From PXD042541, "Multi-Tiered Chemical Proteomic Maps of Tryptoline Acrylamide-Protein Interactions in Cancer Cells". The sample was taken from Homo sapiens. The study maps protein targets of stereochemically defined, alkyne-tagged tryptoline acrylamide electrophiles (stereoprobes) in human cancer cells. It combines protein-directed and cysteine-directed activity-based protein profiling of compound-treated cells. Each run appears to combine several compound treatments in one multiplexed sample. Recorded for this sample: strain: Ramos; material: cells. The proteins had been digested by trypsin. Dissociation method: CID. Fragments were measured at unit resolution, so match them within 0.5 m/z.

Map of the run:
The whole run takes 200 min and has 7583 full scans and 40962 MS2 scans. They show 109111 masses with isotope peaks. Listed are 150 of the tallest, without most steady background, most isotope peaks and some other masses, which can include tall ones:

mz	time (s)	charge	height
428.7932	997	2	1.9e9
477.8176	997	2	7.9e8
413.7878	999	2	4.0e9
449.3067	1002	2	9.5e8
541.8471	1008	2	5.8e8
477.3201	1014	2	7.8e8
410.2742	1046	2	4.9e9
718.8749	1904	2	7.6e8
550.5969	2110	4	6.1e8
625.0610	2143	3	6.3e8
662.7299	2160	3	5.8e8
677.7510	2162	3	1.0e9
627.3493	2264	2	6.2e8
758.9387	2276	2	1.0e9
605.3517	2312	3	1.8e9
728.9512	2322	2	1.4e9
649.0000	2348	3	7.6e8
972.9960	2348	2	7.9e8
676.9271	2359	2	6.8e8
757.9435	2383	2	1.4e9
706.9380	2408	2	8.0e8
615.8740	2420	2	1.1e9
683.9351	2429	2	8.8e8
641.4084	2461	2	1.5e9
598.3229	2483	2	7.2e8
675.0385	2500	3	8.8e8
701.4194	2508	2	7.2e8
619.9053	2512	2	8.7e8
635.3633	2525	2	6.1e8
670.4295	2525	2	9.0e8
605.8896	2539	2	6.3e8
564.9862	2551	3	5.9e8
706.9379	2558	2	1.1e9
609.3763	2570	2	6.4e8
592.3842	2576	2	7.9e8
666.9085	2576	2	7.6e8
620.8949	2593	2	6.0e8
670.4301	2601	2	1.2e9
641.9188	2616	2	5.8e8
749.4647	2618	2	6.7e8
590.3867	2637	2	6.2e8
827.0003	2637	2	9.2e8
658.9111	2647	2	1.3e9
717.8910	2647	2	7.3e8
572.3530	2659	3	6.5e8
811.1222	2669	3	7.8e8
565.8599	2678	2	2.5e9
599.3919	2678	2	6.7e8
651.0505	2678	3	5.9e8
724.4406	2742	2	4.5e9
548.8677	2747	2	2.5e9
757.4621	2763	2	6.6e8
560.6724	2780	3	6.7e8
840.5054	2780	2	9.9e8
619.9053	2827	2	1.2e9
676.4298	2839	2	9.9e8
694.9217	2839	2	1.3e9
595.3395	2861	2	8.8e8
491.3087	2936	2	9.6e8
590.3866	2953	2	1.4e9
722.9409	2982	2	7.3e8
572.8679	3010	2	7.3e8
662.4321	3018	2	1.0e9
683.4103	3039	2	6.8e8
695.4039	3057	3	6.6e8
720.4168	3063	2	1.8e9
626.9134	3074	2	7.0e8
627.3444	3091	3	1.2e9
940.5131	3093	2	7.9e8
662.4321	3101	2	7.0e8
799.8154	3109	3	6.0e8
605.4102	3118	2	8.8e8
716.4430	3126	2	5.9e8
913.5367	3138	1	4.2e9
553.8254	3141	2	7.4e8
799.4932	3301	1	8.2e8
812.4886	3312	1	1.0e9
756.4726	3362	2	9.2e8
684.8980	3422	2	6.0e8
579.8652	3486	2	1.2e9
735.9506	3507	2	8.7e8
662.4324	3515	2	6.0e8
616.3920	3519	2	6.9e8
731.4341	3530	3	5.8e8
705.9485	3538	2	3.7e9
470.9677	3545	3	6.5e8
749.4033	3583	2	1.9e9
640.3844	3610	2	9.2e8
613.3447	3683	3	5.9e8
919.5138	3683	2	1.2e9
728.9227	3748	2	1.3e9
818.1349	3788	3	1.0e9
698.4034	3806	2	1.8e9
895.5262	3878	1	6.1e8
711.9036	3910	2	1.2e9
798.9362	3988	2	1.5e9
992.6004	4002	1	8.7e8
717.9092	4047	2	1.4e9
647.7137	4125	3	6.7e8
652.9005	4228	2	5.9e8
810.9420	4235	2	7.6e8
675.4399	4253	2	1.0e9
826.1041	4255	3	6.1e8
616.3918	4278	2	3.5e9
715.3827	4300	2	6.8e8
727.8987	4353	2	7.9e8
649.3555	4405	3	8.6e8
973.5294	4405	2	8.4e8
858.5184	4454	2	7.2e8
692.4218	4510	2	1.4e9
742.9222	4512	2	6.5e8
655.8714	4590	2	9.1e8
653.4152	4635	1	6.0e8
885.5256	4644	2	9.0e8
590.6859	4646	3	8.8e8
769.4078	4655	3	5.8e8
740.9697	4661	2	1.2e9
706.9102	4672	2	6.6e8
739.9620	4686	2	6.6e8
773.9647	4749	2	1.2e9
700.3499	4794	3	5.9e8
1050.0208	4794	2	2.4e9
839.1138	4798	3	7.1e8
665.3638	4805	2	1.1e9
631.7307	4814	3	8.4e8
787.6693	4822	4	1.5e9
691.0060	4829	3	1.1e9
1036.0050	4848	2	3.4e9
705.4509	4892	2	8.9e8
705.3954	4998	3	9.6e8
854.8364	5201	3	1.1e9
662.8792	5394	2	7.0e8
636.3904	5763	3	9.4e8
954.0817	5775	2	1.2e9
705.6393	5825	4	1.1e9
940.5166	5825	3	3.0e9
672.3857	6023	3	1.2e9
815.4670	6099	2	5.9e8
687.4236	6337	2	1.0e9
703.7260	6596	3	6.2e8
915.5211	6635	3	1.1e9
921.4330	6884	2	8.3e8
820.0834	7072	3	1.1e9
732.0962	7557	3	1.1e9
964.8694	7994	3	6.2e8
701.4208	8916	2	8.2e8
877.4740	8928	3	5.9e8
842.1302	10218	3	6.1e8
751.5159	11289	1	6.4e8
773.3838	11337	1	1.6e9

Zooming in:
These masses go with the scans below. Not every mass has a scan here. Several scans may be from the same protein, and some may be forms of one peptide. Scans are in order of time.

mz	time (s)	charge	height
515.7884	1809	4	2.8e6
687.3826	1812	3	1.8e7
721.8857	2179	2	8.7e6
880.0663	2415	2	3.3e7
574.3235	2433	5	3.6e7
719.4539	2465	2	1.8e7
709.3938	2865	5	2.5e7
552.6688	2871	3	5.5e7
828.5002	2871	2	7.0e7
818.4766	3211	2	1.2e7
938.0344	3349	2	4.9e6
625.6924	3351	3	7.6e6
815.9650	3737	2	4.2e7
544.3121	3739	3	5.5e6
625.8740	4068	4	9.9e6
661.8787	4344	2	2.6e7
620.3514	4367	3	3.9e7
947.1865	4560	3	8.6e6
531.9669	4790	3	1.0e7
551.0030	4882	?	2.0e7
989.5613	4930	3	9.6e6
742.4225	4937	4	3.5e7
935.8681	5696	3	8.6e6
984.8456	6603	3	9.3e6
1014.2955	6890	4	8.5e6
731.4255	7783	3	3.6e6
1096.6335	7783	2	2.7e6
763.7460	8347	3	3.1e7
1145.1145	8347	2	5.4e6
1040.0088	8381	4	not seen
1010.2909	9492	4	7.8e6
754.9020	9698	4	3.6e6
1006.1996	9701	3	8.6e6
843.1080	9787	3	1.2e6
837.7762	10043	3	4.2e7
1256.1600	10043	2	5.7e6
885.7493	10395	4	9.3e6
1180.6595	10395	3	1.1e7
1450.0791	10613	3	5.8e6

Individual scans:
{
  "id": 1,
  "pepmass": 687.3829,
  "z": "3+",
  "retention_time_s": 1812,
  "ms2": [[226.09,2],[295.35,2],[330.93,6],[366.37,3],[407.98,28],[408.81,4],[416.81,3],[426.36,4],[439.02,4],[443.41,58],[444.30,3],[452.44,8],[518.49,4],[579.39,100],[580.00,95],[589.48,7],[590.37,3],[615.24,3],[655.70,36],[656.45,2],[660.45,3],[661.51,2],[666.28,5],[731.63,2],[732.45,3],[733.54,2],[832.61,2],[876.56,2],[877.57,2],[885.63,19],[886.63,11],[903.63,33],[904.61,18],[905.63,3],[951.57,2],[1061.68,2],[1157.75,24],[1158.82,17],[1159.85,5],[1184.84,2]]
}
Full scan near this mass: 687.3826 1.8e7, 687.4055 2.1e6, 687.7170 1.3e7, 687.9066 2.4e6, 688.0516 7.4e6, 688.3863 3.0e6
Peak annotations: {"330.93": "b5++", "366.37": "b6++", "407.98": "b7-H2O++", "416.81": "b7++", "426.36": "y4", "439.02": "y9++", "452.44": "b8++", "518.49": "b3", "579.39": "y12++", "589.48": "b4", "590.37": "b4 13C", "615.24": "y13++", "660.45": "b5", "661.51": "b5 13C", "731.63": "b6", "832.61": "b7", "876.56": "y9", "885.63": "b8-H2O", "886.63": "b8-H2O 13C", "903.63": "b8", "904.61": "b8 13C", "1157.75": "y12", "1158.82": "y12 13C", "1184.84": "b11"}
Candidate: [TMTpro]-AAAAAATAPPSPGPAQPGPR
Probability correct: 0.90
From: Sterile alpha motif domain-containing protein 1 (SAMD1, Q6SPF0)

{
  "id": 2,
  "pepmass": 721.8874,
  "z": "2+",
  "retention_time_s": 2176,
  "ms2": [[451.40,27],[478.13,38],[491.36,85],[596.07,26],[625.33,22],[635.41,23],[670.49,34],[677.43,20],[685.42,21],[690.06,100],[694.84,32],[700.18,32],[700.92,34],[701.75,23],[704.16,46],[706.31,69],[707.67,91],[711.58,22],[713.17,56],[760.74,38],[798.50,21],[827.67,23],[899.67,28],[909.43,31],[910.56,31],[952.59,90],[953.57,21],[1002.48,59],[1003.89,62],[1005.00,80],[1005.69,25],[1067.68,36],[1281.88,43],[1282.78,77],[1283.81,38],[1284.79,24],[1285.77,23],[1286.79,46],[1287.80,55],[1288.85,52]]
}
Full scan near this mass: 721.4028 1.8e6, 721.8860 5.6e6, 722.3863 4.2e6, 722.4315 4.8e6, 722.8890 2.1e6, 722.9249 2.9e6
Peak annotations: {"491.36": "b2", "711.58": "y7", "713.17": "precursor-H2O++", "952.59": "y9", "953.57": "y9 13C", "1067.68": "y10 or b7"}
Candidate: [TMTpro]-ADLQSTFSGGR
Probability correct: 0.90
From: Protein MCM10 homolog (MCM10, Q7L590)

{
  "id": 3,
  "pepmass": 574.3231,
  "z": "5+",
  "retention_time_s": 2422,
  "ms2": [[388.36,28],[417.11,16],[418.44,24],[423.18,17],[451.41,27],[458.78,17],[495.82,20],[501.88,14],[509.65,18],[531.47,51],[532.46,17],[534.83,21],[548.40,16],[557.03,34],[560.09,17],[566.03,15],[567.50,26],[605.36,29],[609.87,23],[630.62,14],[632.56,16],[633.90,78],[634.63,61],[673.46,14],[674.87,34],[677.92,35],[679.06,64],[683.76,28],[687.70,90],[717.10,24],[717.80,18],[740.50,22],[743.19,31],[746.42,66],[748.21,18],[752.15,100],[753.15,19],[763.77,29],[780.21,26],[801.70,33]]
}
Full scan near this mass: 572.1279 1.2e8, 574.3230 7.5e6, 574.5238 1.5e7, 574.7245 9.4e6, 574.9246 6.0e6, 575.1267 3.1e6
Peak annotations: {"418.44": "b1", "451.41": "y1", "531.47": "b2", "532.46": "b2 13C", "557.03": "y6++", "630.62": "y7++", "632.56": "b3", "633.90": "b6++", "683.76": "b7++", "687.70": "y8++", "746.42": "y13+++", "748.21": "b8++", "752.15": "y9++", "801.70": "y10++"}
Candidate: [TMTpro]-LITSDK[TMTpro]VENFHEEHEK[TMTpro]
Probability correct: 0.99
From: Wings apart-like protein homolog (WAPL, Q7Z5K2)

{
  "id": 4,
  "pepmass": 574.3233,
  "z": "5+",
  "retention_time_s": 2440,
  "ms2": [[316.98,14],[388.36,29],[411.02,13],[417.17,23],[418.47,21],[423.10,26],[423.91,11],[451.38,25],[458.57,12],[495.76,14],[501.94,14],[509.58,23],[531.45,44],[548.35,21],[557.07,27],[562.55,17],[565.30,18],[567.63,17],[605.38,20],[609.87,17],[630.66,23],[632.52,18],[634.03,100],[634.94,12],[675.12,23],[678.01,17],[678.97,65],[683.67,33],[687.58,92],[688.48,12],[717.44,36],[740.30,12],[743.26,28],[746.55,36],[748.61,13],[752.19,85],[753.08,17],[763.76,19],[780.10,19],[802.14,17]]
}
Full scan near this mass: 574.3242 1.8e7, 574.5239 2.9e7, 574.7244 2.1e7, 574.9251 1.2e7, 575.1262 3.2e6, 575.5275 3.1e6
Same precursor as scan 3 and at about the same time. Shared peaks include scan 3's b3, b6++, b7++, y1, y6++, y8++, y9++ and y13+++.
Peak annotations: {"451.38": "y1", "531.45": "b2", "557.07": "y6++", "632.52": "b3", "634.03": "b6++", "683.67": "b7++", "687.58": "y8++", "717.44": "y3", "746.55": "y13+++", "752.19": "y9++"}
Candidate: [TMTpro]-LITSDK[TMTpro]VENFHEEHEK[TMTpro]
Probability correct: 0.99
From: Wings apart-like protein homolog (WAPL, Q7Z5K2)

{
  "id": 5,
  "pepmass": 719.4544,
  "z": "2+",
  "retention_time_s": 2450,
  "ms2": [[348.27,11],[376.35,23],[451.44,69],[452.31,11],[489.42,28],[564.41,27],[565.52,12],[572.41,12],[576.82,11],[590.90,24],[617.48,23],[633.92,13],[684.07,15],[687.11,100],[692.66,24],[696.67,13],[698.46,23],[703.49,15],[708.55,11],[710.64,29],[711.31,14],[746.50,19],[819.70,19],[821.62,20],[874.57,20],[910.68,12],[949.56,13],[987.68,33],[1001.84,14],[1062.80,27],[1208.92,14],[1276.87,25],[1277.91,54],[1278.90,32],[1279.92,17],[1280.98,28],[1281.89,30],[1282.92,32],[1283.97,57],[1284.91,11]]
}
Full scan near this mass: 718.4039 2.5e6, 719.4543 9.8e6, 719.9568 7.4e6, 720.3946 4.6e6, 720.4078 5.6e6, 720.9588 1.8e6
Peak annotations: {"348.27": "a1", "376.35": "b1", "451.44": "y1", "452.31": "y1 13C", "489.42": "b2", "564.41": "y2", "565.52": "y2 13C", "617.48": "b3", "692.66": "y3", "710.64": "precursor-H2O++", "746.50": "b4", "821.62": "y4", "874.57": "b5", "949.56": "y5", "987.68": "b6", "1062.80": "y6"}
Candidate: [TMTpro]-ALQEQLK[TMTpro]
Probability correct: 0.99
From: Protein MCM10 homolog (MCM10, Q7L590)

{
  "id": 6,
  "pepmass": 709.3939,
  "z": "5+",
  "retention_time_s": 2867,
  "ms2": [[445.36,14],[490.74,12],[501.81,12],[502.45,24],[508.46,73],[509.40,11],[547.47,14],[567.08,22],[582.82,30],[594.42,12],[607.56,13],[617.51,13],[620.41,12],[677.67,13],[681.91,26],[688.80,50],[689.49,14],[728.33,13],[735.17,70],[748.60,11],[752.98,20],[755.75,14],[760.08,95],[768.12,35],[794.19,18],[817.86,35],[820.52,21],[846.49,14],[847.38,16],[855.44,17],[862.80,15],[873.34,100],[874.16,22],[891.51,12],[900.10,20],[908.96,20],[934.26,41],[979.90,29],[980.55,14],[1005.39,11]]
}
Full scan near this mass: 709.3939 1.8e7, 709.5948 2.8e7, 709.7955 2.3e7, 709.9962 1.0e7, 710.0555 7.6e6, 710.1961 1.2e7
Peak annotations: {"508.46": "y2", "509.40": "y2 13C", "582.82": "y13+++ or b8++", "607.56": "y3", "620.41": "b3", "755.75": "y15+++", "768.12": "y11++", "817.86": "y17+++", "820.52": "b5", "855.44": "y18+++", "873.34": "y13++", "900.10": "b11++", "934.26": "b20+++", "980.55": "b6", "1005.39": "b13++"}
Candidate: [TMTpro]-AEDSIC[Carbamidomethyl]LADSK[TMTpro]PLPHQNVTNHVGK[TMTpro]
Probability correct: 0.99
From: Wings apart-like protein homolog (WAPL, Q7Z5K2)

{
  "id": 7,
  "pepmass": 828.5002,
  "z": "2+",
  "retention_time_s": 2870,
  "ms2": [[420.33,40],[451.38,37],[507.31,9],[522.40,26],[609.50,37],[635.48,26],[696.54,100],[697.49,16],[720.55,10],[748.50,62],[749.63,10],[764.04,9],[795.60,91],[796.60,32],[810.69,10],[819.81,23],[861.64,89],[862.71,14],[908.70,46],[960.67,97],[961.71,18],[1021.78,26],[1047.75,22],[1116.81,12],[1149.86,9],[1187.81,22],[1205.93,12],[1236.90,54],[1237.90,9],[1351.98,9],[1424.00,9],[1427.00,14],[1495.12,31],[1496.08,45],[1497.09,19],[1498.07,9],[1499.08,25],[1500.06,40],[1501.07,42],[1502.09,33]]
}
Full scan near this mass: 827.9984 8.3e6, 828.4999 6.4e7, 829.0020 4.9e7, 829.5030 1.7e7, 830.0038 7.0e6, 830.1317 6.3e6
Peak annotations: {"420.33": "b1", "451.38": "y1", "507.31": "b2", "522.40": "y2", "609.50": "y3", "635.48": "b3", "696.54": "y4", "697.49": "y4 13C", "720.55": "a4", "748.50": "b4", "749.63": "b4 13C", "795.60": "y5", "796.60": "y5 13C", "819.81": "precursor-H2O++", "861.64": "b5", "862.71": "b5 13C", "908.70": "y6", "960.67": "b6", "961.71": "b6 13C", "1021.78": "y7", "1047.75": "b7", "1116.81": "b8-H2O", "1149.86": "y8", "1187.81": "b9-H2O", "1236.90": "y9", "1237.90": "y9 13C"}
Candidate: [TMTpro]-DSQLIVSSAK[TMTpro]
Probability correct: 0.99
From: Wings apart-like protein homolog (WAPL, Q7Z5K2)

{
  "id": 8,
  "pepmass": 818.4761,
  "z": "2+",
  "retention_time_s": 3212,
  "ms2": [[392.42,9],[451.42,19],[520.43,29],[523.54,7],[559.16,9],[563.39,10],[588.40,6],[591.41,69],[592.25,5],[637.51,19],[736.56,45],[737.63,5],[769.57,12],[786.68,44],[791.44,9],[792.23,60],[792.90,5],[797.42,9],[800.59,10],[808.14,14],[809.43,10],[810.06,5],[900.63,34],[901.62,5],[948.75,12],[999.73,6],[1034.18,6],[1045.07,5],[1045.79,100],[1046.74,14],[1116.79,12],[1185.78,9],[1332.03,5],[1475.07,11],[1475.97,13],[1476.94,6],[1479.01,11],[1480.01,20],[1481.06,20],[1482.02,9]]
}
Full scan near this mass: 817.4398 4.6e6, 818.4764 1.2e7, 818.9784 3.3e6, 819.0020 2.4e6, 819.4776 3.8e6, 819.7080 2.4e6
Peak annotations: {"392.42": "b1", "451.42": "y1", "520.43": "b2", "523.54": "y6++", "559.16": "y7++", "563.39": "a3", "591.41": "b3", "592.25": "b3 13C", "637.51": "y2", "736.56": "y3", "737.63": "y3 13C", "809.43": "precursor-H2O++", "900.63": "b6", "901.62": "b6 13C", "948.75": "y5", "999.73": "b7", "1045.79": "y6", "1046.74": "y6 13C", "1116.79": "y7", "1185.78": "b8"}
Candidate: [TMTpro]-SQAPPDVWK[TMTpro]
Probability correct: 0.99
From: BLOC-2 complex member HPS6 (HPS6, Q86YV9)

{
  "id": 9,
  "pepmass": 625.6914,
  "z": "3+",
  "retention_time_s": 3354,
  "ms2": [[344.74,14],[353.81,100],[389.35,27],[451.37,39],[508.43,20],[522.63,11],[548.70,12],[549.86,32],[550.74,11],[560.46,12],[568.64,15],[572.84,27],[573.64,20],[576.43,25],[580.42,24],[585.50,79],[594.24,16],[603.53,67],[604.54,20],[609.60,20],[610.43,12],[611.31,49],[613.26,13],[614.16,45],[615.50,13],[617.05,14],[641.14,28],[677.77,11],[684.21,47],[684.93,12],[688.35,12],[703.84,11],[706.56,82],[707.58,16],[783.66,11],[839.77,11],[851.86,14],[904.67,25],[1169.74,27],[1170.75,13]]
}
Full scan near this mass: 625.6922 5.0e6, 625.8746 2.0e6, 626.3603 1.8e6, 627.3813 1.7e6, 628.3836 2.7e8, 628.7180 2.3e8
Peak annotations: {"353.81": "y4++", "389.35": "y5++", "451.37": "y1", "508.43": "y2", "549.86": "b11++", "576.43": "b12-H2O++", "585.50": "b12++", "609.60": "y3", "684.21": "b14++", "706.56": "y4", "707.58": "y4 13C", "1169.74": "b12", "1170.75": "b12 13C"}
Candidate: TVQSNSPISALAPTGK[TMTpro]
Probability correct: 0.90
From: Vesicle-associated membrane protein-associated protein B/C (VAPB, O95292)

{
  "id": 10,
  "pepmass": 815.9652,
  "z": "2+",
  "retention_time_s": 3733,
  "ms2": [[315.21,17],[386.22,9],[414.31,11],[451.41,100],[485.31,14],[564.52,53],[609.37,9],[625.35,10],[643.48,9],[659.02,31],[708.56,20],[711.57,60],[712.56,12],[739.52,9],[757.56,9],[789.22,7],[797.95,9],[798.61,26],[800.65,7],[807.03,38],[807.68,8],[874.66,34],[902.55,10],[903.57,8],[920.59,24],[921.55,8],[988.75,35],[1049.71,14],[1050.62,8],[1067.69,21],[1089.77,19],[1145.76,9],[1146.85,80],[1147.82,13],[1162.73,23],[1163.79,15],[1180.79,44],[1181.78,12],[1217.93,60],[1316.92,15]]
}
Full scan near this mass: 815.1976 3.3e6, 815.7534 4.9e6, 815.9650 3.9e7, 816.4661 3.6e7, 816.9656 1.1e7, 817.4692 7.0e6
Peak annotations: {"315.21": "b3", "414.31": "b4", "451.41": "y1", "485.31": "b5", "564.52": "y2", "643.48": "b7", "659.02": "y9++", "708.56": "y10++", "711.57": "y3", "712.56": "y3 13C", "739.52": "b8-H2O", "757.56": "b8", "807.03": "precursor-H2O++", "874.66": "y4", "902.55": "b9-H2O", "920.59": "b9", "921.55": "b9 13C", "988.75": "y5", "1049.71": "b10-H2O", "1067.69": "b10", "1089.77": "y6", "1146.85": "y7", "1147.82": "y7 13C", "1162.73": "b11-H2O", "1163.79": "b11-H2O 13C", "1180.79": "b11", "1181.78": "b11 13C", "1217.93": "y8", "1316.92": "y9"}
Candidate: SQVVAGTNYFIK[TMTpro]
Probability correct: 0.99
From: Cystatin-B (CSTB, P04080)

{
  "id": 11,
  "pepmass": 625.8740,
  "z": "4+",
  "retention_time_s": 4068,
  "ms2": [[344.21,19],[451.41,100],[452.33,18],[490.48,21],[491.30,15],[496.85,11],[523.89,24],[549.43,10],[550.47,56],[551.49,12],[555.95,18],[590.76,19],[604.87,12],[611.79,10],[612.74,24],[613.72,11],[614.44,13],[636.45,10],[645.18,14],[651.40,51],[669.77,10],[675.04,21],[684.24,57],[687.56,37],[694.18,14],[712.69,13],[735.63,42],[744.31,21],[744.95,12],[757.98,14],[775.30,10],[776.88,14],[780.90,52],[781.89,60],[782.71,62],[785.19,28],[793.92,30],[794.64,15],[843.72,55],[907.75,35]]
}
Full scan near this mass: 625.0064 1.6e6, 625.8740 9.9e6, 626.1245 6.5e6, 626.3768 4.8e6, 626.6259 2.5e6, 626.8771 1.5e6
Peak annotations: {"451.41": "y1", "452.33": "y1 13C", "549.43": "b2", "550.47": "y2", "551.49": "y2 13C", "555.95": "b4++", "612.74": "b5++", "651.40": "b11+++ or y11+++", "687.56": "y3", "694.18": "b6++", "735.63": "b7-H2O++", "785.19": "b8-H2O++", "793.92": "b8++", "843.72": "b9++", "907.75": "b10++"}
Candidate: [TMTpro]-EDK[TMTpro]ELYTVVQHVK[TMTpro]
Probability correct: 0.99
From: Wings apart-like protein homolog (WAPL, Q7Z5K2)

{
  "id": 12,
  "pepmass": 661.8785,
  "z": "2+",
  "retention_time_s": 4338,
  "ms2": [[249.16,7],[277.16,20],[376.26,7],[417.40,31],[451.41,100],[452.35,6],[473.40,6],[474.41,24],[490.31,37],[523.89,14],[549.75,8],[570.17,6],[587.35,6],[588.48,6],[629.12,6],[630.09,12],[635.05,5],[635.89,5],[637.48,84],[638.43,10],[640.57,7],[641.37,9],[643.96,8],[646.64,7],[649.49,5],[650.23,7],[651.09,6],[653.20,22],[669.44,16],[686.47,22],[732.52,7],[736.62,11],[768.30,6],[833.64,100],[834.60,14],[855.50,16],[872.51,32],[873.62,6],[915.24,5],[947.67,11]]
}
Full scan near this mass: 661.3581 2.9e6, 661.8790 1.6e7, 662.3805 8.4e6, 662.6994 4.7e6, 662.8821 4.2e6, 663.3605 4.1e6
Peak annotations: {"249.16": "a2", "277.16": "b2", "376.26": "b3", "417.40": "y4++", "451.41": "y1", "452.35": "y1 13C", "473.40": "b4-NH3", "474.41": "y5++", "490.31": "b4", "523.89": "y6++", "587.35": "b5", "637.48": "y2", "638.43": "y2 13C", "653.20": "precursor-H2O++", "669.44": "b6-NH3", "686.47": "b6", "736.62": "y3", "833.64": "y4", "834.60": "y4 13C", "855.50": "b7-NH3", "872.51": "b7", "873.62": "b7 13C", "947.67": "y5"}
Candidate: FEVNPVWK[TMTpro]
Probability correct: 0.99
From: CTP synthase 1 (CTPS1, P17812)

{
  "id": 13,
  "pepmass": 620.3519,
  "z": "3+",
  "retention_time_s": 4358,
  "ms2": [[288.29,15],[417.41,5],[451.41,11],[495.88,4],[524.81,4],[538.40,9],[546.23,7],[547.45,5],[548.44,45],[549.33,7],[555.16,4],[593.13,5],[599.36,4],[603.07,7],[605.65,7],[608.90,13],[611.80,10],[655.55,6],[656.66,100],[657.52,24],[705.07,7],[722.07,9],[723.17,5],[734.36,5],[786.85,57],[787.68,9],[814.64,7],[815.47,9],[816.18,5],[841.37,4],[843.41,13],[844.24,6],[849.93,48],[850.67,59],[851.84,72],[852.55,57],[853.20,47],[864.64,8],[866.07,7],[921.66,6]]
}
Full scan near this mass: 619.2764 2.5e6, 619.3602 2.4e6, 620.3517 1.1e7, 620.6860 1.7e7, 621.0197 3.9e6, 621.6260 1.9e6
Peak annotations: {"288.29": "y2", "417.41": "y3", "546.23": "y4", "548.44": "b3", "549.33": "b3 13C", "656.66": "y7++", "722.07": "b7++", "734.36": "b4", "786.85": "b8++", "843.41": "b9++"}
Candidate: [TMTpro]-AGDWFK[TMTpro]EELR
Probability correct: 0.99
From: Wings apart-like protein homolog (WAPL, Q7Z5K2)

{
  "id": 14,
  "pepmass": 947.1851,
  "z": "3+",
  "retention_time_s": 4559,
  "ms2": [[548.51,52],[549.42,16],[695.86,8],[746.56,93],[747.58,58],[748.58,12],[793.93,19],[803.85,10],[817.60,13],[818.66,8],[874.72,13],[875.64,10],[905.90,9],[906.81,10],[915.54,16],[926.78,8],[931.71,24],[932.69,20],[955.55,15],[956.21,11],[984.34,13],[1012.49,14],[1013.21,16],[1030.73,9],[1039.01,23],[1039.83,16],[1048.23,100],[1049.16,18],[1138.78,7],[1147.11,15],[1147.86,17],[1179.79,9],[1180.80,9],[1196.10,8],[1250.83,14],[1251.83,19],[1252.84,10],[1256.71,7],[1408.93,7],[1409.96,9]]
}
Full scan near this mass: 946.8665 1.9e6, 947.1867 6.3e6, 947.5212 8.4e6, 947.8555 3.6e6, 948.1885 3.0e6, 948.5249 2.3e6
Peak annotations: none made
Candidate: unknown

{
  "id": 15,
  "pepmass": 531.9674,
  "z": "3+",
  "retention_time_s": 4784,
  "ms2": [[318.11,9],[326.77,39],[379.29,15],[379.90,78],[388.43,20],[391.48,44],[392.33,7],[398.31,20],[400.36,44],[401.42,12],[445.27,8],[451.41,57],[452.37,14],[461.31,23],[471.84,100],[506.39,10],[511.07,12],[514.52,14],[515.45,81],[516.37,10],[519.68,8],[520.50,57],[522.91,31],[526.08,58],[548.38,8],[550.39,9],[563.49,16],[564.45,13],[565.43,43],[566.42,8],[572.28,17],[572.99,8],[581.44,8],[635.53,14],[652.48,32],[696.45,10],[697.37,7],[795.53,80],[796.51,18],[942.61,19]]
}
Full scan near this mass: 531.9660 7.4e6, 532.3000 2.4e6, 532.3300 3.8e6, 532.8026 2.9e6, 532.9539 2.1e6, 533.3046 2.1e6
Peak annotations: {"326.77": "y3++", "398.31": "b4++", "400.36": "y4++", "451.41": "y1", "471.84": "b5++", "514.52": "y6++", "515.45": "b6++", "526.08": "precursor-H2O+++", "548.38": "y2-NH3", "563.49": "b7-H2O++ or y7-NH3++", "565.43": "y2", "566.42": "y2 13C", "572.28": "b7++ or y7++", "635.53": "y3-NH3", "652.48": "y3", "696.45": "b3", "795.53": "b4", "796.51": "b4 13C", "942.61": "b5"}
Candidate: [TMTpro]-FDEVFSNK[TMTpro]
Probability correct: 0.99
From: Wings apart-like protein homolog (WAPL, Q7Z5K2)

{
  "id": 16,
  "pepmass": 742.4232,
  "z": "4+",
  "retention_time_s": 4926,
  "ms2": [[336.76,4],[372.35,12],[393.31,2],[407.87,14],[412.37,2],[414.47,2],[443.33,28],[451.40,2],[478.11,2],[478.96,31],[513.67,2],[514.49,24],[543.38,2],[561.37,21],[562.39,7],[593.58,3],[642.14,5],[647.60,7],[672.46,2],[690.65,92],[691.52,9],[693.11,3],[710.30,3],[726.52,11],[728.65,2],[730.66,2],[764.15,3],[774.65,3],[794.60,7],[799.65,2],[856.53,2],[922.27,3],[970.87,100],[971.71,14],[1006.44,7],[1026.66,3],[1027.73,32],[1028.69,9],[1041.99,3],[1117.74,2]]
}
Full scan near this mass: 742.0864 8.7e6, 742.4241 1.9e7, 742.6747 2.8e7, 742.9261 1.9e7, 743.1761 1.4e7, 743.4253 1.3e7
Peak annotations: {"372.35": "b6++", "407.87": "b7++", "412.37": "y9++", "443.33": "b8++", "478.96": "b9++", "514.49": "b10++", "593.58": "y13++", "642.14": "y14++", "672.46": "b5", "690.65": "y15++", "726.52": "y8", "774.65": "y17++", "794.60": "b16++", "922.27": "y20++", "970.87": "y21++", "1006.44": "y22++", "1027.73": "b10", "1028.69": "b10 13C"}
Candidate: [TMTpro]-GAPAAAAAAAPPPTPAPPPPPAPVAAAAPAR
Probability correct: 0.90
From: Sterile alpha motif domain-containing protein 1 (SAMD1, Q6SPF0)

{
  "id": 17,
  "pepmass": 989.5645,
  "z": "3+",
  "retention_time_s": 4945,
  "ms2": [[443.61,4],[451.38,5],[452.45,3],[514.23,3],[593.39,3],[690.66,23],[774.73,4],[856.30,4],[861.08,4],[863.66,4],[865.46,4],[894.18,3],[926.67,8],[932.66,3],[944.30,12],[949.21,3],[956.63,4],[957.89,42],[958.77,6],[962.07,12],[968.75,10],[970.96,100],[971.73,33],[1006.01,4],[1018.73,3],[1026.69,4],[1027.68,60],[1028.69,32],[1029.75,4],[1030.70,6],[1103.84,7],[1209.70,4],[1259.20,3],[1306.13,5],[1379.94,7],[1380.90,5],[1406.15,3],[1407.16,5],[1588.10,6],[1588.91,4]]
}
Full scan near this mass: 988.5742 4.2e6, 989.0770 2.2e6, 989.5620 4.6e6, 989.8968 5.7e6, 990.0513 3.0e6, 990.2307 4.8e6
The same neutral mass as scan 16, in a different charge state and at about the same time. Shared peaks include scan 16's b10, y13++, y15++, y17++ and y21++.
Peak annotations: {"593.39": "y13++", "690.66": "y15++", "774.73": "y17++", "956.63": "b9", "970.96": "y21++", "1027.68": "b10", "1028.69": "b10 13C", "1103.84": "y25-H2O++", "1379.94": "y15", "1380.90": "y15 13C", "1588.10": "b16", "1588.91": "b16 13C"}
Candidate: [TMTpro]-GAPAAAAAAAPPPTPAPPPPPAPVAAAAPAR
Probability correct: 0.60
From: Sterile alpha motif domain-containing protein 1 (SAMD1, Q6SPF0), if the peptide is right

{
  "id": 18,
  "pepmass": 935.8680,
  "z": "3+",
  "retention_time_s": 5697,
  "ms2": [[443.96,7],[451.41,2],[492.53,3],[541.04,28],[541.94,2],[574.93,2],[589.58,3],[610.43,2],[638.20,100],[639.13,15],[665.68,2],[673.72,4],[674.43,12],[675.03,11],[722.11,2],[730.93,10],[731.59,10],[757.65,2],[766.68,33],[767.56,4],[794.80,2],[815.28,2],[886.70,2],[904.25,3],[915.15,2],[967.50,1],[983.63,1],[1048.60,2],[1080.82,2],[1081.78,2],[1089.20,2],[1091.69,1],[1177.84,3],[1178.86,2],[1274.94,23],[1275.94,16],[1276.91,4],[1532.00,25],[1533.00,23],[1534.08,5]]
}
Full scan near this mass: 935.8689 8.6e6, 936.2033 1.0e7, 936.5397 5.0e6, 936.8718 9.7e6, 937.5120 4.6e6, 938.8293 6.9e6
Peak annotations: {"443.96": "y5++", "451.41": "y1", "492.53": "y6++", "541.04": "y7++", "589.58": "y8++", "610.43": "b12++", "638.20": "y9++", "673.72": "y10++", "674.43": "b14++", "730.93": "b15++", "757.65": "b16-H2O++", "766.68": "b16++", "886.70": "y5", "1080.82": "y7", "1091.69": "b10", "1177.84": "y8", "1178.86": "y8 13C", "1274.94": "y9", "1275.94": "y9 13C", "1532.00": "b16", "1533.00": "b16 13C"}
Candidate: [TMTpro]-SGGSAGGLAEGAGALAPPPPPPQIK[TMTpro]
Probability correct: 0.90
From: ETS domain-containing transcription factor ERF (ERF, P50548)

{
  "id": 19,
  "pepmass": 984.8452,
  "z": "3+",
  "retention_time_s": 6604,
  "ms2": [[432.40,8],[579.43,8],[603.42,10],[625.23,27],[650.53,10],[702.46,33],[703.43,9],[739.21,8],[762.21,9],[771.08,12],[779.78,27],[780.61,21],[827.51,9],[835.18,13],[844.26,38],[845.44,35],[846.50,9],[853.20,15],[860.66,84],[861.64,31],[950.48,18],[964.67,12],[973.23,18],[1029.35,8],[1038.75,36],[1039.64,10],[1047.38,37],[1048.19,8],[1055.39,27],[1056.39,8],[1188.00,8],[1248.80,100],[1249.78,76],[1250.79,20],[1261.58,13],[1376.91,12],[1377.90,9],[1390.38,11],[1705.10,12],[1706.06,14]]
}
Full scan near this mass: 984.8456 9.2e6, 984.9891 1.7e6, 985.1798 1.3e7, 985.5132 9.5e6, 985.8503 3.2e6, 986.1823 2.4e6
Peak annotations: {"432.40": "y4", "579.43": "y5", "603.42": "b3", "625.23": "y11++", "650.53": "y6", "702.46": "b4", "703.43": "b4 13C", "844.26": "b15-H2O++", "853.20": "b15++", "860.66": "b6", "861.64": "b6 13C", "1029.35": "b18-H2O++", "1038.75": "y9", "1039.64": "y9 13C", "1047.38": "y20++", "1188.00": "b21++", "1248.80": "y11", "1249.78": "y11 13C", "1261.58": "b22++", "1376.91": "y12", "1377.90": "y12 13C", "1705.10": "b15", "1706.06": "b15 13C"}
Candidate: [TMTpro]-GQIVGTPGSSGETTQPIC[Carbamidomethyl]VEAFSGLR
Probability correct: 0.90
From: Protein MCM10 homolog (MCM10, Q7L590)

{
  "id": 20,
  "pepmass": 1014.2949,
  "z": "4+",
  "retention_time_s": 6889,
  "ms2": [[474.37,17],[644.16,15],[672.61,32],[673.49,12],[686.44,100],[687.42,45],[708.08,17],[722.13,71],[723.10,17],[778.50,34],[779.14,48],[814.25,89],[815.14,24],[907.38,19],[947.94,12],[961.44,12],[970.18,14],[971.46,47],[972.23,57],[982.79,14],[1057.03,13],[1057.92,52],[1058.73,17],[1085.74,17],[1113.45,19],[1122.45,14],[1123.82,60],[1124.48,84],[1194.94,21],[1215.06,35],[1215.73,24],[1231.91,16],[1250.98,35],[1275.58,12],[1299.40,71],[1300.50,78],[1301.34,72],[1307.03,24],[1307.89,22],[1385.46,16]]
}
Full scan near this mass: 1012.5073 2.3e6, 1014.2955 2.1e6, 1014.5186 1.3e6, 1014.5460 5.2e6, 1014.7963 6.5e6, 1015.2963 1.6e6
Peak annotations: {"474.37": "y4", "644.16": "b5++", "672.61": "b6++", "686.44": "y6", "687.42": "y6 13C", "722.13": "b7++", "778.50": "b8++", "814.25": "b9++", "907.38": "b10++", "971.46": "y14++", "1057.03": "b13++", "1057.92": "y16++", "1123.82": "b21+++", "1215.06": "y18++", "1215.73": "y8-H2O", "1231.91": "b16++", "1307.03": "y20++"}
Candidate: [TMTpro]-K[TMTpro]EEYQGVIAWQGDYGEFVIK[TMTpro]DPDEVAR
Probability correct: 0.99
From: ETS domain-containing transcription factor ERF (ERF, P50548) (or a close relative)

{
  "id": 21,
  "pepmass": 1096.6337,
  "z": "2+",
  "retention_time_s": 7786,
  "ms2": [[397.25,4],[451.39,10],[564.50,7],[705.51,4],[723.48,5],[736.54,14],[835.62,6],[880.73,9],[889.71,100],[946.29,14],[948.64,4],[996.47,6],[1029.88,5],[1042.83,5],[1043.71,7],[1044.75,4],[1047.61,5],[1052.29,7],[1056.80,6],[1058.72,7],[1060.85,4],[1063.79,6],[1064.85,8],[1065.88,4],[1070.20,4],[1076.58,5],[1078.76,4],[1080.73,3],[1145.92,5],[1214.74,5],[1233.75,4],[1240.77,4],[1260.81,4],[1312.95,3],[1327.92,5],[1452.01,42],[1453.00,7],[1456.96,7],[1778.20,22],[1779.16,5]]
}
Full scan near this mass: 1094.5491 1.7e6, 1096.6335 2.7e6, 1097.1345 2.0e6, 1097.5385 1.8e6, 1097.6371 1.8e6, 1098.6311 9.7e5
Peak annotations: {"397.25": "b4-H2O", "451.39": "y1", "564.50": "y2", "723.48": "b7-H2O", "736.54": "y4", "835.62": "y5", "880.73": "y13-H2O++", "889.71": "y13++", "946.29": "y14++", "948.64": "y6", "1063.79": "y7", "1452.01": "y10", "1453.00": "y10 13C", "1456.96": "b13", "1778.20": "y13", "1779.16": "y13 13C"}
Candidate: TVTIPTQPYQDIVTALK[TMTpro]
Probability correct: 0.99
From: Wings apart-like protein homolog (WAPL, Q7Z5K2)

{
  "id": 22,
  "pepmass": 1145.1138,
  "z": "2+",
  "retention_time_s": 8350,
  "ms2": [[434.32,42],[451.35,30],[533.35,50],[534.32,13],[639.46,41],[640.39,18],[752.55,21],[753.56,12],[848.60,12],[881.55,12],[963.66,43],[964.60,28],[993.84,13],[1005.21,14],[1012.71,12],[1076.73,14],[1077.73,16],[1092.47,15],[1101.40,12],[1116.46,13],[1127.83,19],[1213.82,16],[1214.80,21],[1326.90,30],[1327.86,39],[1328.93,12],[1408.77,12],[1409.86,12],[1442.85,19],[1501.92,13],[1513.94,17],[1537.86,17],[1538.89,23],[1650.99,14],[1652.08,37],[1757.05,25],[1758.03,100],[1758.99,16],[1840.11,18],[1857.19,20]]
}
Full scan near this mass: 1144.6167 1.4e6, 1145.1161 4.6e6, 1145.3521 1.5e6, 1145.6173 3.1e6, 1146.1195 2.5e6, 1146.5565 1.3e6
Peak annotations: {"434.32": "b1", "451.35": "y1", "533.35": "b2", "534.32": "b2 13C", "639.46": "y3", "640.39": "y3 13C", "752.55": "y4", "753.56": "y4 13C", "848.60": "b5", "881.55": "y5", "963.66": "b6", "964.60": "b6 13C", "1012.71": "y6", "1076.73": "b7", "1213.82": "y8", "1326.90": "y9", "1408.77": "b10", "1409.86": "b10 13C", "1537.86": "b11", "1650.99": "b12", "1757.05": "y13"}
Candidate: [TMTpro]-EVPFADLSNMEIGMK[TMTpro]
Probability correct: 0.99
From: Scaffold protein ILK (ILK, Q13418)

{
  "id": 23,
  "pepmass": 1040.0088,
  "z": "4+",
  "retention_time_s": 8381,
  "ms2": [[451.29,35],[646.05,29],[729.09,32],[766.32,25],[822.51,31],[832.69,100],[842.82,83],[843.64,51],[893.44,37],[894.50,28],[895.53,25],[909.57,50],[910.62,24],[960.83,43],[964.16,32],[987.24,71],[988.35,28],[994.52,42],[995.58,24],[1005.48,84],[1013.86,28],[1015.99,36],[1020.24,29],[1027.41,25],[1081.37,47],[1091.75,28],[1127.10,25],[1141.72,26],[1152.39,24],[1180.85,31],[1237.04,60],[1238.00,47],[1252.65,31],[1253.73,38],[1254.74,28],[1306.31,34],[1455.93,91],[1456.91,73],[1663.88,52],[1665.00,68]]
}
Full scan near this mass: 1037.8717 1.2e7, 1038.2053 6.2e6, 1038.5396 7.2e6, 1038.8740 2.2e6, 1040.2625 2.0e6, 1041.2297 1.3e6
Peak annotations: {"766.32": "y12++", "822.51": "b5", "893.44": "y7", "909.57": "b6", "910.62": "b6 13C", "964.16": "y17++", "1237.04": "b22++", "1252.65": "y10"}
Candidate: [TMTpro]-IADAFSPASVDNQLNAQLAAGNPGYN[Deamidated]PYVEC[Carbamidomethyl]QDSVR
Probability correct: 0.20
Alternatives: [TMTpro]-IADAFSPASVDN[Deamidated]QLNAQLAAGNPGYNPYVEC[Carbamidomethyl]QDSVR, probability 0.10; [TMTpro]-IADAFSPASVDNQLN[Deamidated]AQLAAGNPGYNPYVEC[Carbamidomethyl]QDSVR, probability 0.10
From: Lipolysis-stimulated lipoprotein receptor (LSR, Q86X29), if the peptide is right

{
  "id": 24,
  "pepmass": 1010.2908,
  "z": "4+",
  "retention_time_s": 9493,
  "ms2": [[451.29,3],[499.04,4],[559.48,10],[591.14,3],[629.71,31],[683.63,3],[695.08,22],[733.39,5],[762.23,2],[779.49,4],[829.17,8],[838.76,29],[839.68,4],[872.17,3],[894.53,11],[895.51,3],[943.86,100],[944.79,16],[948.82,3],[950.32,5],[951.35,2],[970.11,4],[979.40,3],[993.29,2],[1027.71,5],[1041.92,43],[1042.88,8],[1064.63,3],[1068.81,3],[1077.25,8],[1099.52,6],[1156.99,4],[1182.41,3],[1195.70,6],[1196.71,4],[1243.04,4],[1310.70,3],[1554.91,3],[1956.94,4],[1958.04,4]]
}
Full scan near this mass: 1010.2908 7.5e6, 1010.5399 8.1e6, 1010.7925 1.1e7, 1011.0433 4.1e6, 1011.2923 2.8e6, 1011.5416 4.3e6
Peak annotations: {"451.29": "y1", "499.04": "y3++", "591.14": "y5++", "683.63": "y7++", "695.08": "y14+++", "779.49": "b4", "829.17": "y18+++", "838.76": "y10++", "872.17": "y19+++", "894.53": "b5", "895.51": "b5 13C", "943.86": "y12++", "948.82": "y21+++", "970.11": "b15-H2O++", "993.29": "y13++", "1027.71": "b16++", "1041.92": "y14++", "1064.63": "b7", "1077.25": "b17++", "1099.52": "y15++", "1156.99": "y16++", "1182.41": "b19++", "1195.70": "b8", "1196.71": "b8 13C", "1243.04": "y18++", "1310.70": "b9", "1554.91": "b11", "1956.94": "b15", "1958.04": "b15 13C"}
Candidate: [TMTpro]-TMLEDLGMDDEGDDDPVPLPNVNAAILK[TMTpro]K[TMTpro]
Probability correct: 0.99
From: S-phase kinase-associated protein 1 (SKP1, P63208)

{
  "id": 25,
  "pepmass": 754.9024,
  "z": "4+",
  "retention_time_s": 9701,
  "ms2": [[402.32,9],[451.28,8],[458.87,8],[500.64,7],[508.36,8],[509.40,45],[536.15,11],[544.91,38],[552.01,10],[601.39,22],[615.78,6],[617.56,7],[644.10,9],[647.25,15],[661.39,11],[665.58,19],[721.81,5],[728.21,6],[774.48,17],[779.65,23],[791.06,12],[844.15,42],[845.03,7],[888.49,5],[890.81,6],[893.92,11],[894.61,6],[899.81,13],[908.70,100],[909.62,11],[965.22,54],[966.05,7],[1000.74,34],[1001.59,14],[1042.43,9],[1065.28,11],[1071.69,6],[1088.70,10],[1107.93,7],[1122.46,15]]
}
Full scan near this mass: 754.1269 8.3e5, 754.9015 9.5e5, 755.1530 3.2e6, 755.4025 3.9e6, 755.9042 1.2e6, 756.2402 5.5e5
Peak annotations: {"402.32": "y6++", "458.87": "y7++", "508.36": "y8++", "509.40": "b6++", "544.91": "b7++", "552.01": "y9++", "601.39": "b8++", "615.78": "y10++", "647.25": "y5", "661.39": "b3", "665.58": "y11++", "721.81": "y12++", "774.48": "b4", "779.65": "y13++", "844.15": "y14++", "888.49": "b5", "893.92": "b13++", "908.70": "y15++", "965.22": "y16++", "1000.74": "y17++", "1065.28": "y18++", "1071.69": "b7-NH3", "1088.70": "b7", "1107.93": "b17++", "1122.46": "y19++"}
Candidate: [TMTpro]-LENLNEAIEEDIVQSVLRPTNC[Carbamidomethyl]R
Probability correct: 0.99
From: Wings apart-like protein homolog (WAPL, Q7Z5K2)

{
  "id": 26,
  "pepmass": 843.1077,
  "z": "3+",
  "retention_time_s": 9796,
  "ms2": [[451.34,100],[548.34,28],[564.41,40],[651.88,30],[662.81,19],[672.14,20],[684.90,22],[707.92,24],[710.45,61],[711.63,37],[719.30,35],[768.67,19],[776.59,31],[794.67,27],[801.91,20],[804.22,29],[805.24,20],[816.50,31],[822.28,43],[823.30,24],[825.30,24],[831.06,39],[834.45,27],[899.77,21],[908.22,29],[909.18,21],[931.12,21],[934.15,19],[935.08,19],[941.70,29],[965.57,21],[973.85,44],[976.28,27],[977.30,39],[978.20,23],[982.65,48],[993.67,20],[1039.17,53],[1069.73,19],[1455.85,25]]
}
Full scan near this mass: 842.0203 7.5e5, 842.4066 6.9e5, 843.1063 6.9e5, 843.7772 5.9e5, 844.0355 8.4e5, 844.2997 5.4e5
Peak annotations: {"451.34": "y1", "564.41": "y2", "662.81": "b9-H2O++", "672.14": "b9++", "710.45": "b3 or y9++", "719.30": "b10-H2O++", "941.70": "y5", "965.57": "a6", "973.85": "b14-H2O++", "982.65": "b14++", "993.67": "b6", "1039.17": "b15++", "1455.85": "b10"}
Candidate: [TMTpro]-EYLPEGDFSIMTEM[Oxidation]LK[TMTpro]
Probability correct: 0.90
Alternatives: [TMTpro]-EYLPEGDFSIM[Oxidation]TEMLK[TMTpro], probability 0.05
From: Wings apart-like protein homolog (WAPL, Q7Z5K2)

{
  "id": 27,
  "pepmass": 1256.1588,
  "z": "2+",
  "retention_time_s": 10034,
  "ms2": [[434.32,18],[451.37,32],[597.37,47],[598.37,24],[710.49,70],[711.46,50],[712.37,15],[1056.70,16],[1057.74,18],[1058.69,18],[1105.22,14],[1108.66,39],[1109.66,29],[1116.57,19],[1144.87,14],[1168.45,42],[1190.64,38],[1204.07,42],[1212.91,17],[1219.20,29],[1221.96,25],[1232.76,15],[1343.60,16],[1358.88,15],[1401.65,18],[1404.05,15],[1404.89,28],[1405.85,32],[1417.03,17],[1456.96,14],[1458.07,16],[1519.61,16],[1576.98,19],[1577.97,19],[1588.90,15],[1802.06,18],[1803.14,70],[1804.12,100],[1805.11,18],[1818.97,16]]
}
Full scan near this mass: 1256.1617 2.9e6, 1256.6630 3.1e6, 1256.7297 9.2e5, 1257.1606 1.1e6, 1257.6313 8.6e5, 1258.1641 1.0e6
Peak annotations: {"434.32": "b1", "451.37": "y1", "597.37": "b2", "598.37": "b2 13C", "710.49": "b3", "1056.70": "y6", "1108.66": "b7", "1109.66": "b7 13C", "1802.06": "y13"}
Candidate: [TMTpro]-EYLPEGDFSIMTEMLK[TMTpro]
Probability correct: 0.90
From: Wings apart-like protein homolog (WAPL, Q7Z5K2)

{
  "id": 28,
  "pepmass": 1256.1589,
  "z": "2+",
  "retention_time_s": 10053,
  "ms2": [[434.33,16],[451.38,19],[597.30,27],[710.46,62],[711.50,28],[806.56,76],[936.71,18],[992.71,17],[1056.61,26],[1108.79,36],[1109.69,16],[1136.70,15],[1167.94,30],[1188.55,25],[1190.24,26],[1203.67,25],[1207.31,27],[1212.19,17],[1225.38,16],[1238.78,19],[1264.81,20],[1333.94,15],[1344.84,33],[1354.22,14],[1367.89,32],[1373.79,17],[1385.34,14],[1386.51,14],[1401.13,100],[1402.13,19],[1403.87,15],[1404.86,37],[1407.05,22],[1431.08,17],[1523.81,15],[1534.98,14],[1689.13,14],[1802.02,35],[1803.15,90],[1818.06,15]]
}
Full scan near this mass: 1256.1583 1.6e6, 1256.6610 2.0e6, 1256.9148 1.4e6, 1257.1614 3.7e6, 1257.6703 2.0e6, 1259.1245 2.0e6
The same precursor as scan 27 and at about the same time. Shared peaks include that scan's b1, b2, b3, b7, y1, y6 and y13.
Peak annotations: {"434.33": "b1", "451.38": "y1", "597.30": "b2", "710.46": "b3", "711.50": "b3 13C", "806.56": "y4-H2O", "936.71": "b5", "1056.61": "y6", "1108.79": "b7", "1109.69": "b7 13C", "1238.78": "y8-H2O", "1403.87": "y9", "1802.02": "y13"}
Candidate: [TMTpro]-EYLPEGDFSIMTEMLK[TMTpro]
Probability correct: 0.90
From: Wings apart-like protein homolog (WAPL, Q7Z5K2)

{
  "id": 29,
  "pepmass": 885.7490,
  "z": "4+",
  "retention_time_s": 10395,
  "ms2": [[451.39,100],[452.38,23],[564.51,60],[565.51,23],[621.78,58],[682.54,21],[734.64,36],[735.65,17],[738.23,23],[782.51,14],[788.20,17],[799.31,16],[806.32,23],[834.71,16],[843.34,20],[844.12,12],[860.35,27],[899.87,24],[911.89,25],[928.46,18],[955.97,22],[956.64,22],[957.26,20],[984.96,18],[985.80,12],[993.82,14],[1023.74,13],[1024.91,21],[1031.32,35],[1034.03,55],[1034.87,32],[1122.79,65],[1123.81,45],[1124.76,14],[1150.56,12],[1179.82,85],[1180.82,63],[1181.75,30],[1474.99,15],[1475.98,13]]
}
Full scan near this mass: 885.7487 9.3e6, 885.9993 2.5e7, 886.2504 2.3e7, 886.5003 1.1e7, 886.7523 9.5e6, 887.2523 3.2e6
Peak annotations: {"451.39": "y1", "452.38": "y1 13C", "564.51": "y2", "565.51": "y2 13C", "621.78": "y9++", "682.54": "b3", "734.64": "y4", "735.65": "y4 13C", "738.23": "b11++", "899.87": "b14-H2O++", "911.89": "y15++", "1023.74": "b6", "1024.91": "y17-H2O++", "1034.03": "y17++", "1122.79": "b7", "1123.81": "b7 13C", "1150.56": "b19++", "1179.82": "b8", "1180.82": "b8 13C", "1474.99": "b11", "1475.98": "b11 13C"}
Candidate: [TMTpro]-TYLPDEVGPPTPFPEPGAEPPLTVGLLK[TMTpro]
Probability correct: 0.90
From: BLOC-2 complex member HPS6 (HPS6, Q86YV9)

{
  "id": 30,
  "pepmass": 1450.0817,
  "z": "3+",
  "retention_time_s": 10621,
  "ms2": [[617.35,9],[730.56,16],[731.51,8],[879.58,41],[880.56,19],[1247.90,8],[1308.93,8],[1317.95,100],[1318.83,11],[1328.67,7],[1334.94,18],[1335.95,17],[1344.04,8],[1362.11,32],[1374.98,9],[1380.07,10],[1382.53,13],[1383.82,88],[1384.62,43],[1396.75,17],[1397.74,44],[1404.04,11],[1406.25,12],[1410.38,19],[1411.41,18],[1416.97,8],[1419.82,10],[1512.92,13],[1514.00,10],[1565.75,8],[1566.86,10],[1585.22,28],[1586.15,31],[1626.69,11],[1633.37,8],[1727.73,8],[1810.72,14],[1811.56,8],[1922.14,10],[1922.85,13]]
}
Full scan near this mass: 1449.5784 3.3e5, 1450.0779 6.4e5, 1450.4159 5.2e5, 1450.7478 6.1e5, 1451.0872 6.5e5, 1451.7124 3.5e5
Peak annotations: {"617.35": "b3 or y5-H2O", "730.56": "b4", "731.51": "b4 13C", "879.58": "y7", "880.56": "y7 13C", "1382.53": "y25++", "1410.38": "b24-H2O++", "1566.86": "b12-H2O", "1626.69": "b28++", "1922.85": "y35++"}
Candidate: [TMTpro]-QALIPVDEDGLEPQVC[Carbamidomethyl]VIELGGTVGDIESMPFIEAFR
Probability correct: 0.60
From: CTP synthase 1 (CTPS1, P17812), if the peptide is right

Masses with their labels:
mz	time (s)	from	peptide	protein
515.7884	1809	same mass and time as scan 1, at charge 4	[TMTpro]-AAAAAATAPPSPGPAQPGPR	SAMD1
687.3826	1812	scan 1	[TMTpro]-AAAAAATAPPSPGPAQPGPR	SAMD1
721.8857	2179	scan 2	[TMTpro]-ADLQSTFSGGR	MCM10
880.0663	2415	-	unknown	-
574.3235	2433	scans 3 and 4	[TMTpro]-LITSDK[TMTpro]VENFHEEHEK[TMTpro]	WAPL
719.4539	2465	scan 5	[TMTpro]-ALQEQLK[TMTpro]	MCM10
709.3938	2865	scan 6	[TMTpro]-AEDSIC[Carbamidomethyl]LADSK[TMTpro]PLPHQNVTNHVGK[TMTpro]	WAPL
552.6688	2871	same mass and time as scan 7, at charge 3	[TMTpro]-DSQLIVSSAK[TMTpro]	WAPL
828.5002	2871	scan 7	[TMTpro]-DSQLIVSSAK[TMTpro]	WAPL
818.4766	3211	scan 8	[TMTpro]-SQAPPDVWK[TMTpro]	HPS6
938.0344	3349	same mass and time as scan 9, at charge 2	TVQSNSPISALAPTGK[TMTpro]	VAPB
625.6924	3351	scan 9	TVQSNSPISALAPTGK[TMTpro]	VAPB
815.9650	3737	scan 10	SQVVAGTNYFIK[TMTpro]	CSTB
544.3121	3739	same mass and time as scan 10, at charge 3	SQVVAGTNYFIK[TMTpro]	CSTB
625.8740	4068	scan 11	[TMTpro]-EDK[TMTpro]ELYTVVQHVK[TMTpro]	WAPL
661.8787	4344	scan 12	FEVNPVWK[TMTpro]	CTPS1
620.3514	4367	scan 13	[TMTpro]-AGDWFK[TMTpro]EELR	WAPL
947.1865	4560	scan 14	unknown	-
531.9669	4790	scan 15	[TMTpro]-FDEVFSNK[TMTpro]	WAPL
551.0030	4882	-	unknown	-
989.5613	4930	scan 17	[TMTpro]-GAPAAAAAAAPPPTPAPPPPPAPVAAAAPAR (uncertain)	SAMD1, if the peptide is right
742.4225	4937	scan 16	[TMTpro]-GAPAAAAAAAPPPTPAPPPPPAPVAAAAPAR	SAMD1
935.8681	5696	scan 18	[TMTpro]-SGGSAGGLAEGAGALAPPPPPPQIK[TMTpro]	ERF
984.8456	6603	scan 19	[TMTpro]-GQIVGTPGSSGETTQPIC[Carbamidomethyl]VEAFSGLR	MCM10
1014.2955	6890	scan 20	[TMTpro]-K[TMTpro]EEYQGVIAWQGDYGEFVIK[TMTpro]DPDEVAR	ERF (or a close relative)
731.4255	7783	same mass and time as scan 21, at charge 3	TVTIPTQPYQDIVTALK[TMTpro]	WAPL
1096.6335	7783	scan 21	TVTIPTQPYQDIVTALK[TMTpro]	WAPL
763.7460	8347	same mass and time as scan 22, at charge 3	[TMTpro]-EVPFADLSNMEIGMK[TMTpro]	ILK
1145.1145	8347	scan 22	[TMTpro]-EVPFADLSNMEIGMK[TMTpro]	ILK
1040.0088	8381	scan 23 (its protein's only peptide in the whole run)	[TMTpro]-IADAFSPASVDNQLNAQLAAGNPGYN[Deamidated]PYVEC[Carbamidomethyl]QDSVR (only a guess)	LSR, if the peptide is right (rests on one peptide)
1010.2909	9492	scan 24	[TMTpro]-TMLEDLGMDDEGDDDPVPLPNVNAAILK[TMTpro]K[TMTpro]	SKP1
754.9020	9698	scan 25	[TMTpro]-LENLNEAIEEDIVQSVLRPTNC[Carbamidomethyl]R	WAPL
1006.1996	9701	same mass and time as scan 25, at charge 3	[TMTpro]-LENLNEAIEEDIVQSVLRPTNC[Carbamidomethyl]R	WAPL
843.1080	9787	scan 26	[TMTpro]-EYLPEGDFSIMTEM[Oxidation]LK[TMTpro] (site uncertain)	WAPL
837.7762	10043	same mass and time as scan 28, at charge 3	[TMTpro]-EYLPEGDFSIMTEMLK[TMTpro]	WAPL
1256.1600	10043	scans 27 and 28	[TMTpro]-EYLPEGDFSIMTEMLK[TMTpro]	WAPL
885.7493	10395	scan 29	[TMTpro]-TYLPDEVGPPTPFPEPGAEPPLTVGLLK[TMTpro]	HPS6
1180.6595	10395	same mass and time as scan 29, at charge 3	[TMTpro]-TYLPDEVGPPTPFPEPGAEPPLTVGLLK[TMTpro]	HPS6
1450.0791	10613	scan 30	[TMTpro]-QALIPVDEDGLEPQVC[Carbamidomethyl]VIELGGTVGDIESMPFIEAFR (uncertain)	CTPS1, if the peptide is right

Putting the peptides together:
- Scans 1 and 16: 2 peptides of Sterile alpha motif domain-containing protein 1 (SAMD1, Q6SPF0). These scans cover residues 117-147 and 151-170 of its 538 residues. Scan 17 may belong here too.
- Scans 2, 5 and 19: 3 peptides of Protein MCM10 homolog (MCM10, Q7L590). These scans cover residues 128-134, 229-254 and 428-438 of its 875 residues.
- Scans 3, 4, 6, 7, 11, 13, 15, 21, 25, 26, 27 and 28: 9 peptides of Wings apart-like protein homolog (WAPL, Q7Z5K2). These scans cover residues 20-27, 163-178, 272-294, 608-624, 628-640, 807-816, 877-886, 901-924 and 1145-1160 of its 1190 residues.
- Scans 8 and 29: 2 peptides of BLOC-2 complex member HPS6 (HPS6, Q86YV9). These scans cover residues 537-545 and 710-737 of its 775 residues.
- Scans 18 and 20: 2 peptides of ETS domain-containing transcription factor ERF (ERF, P50548). These scans cover residues 39-65 and 402-426 of its 548 residues. 1 of the peptides could also come from a close relative.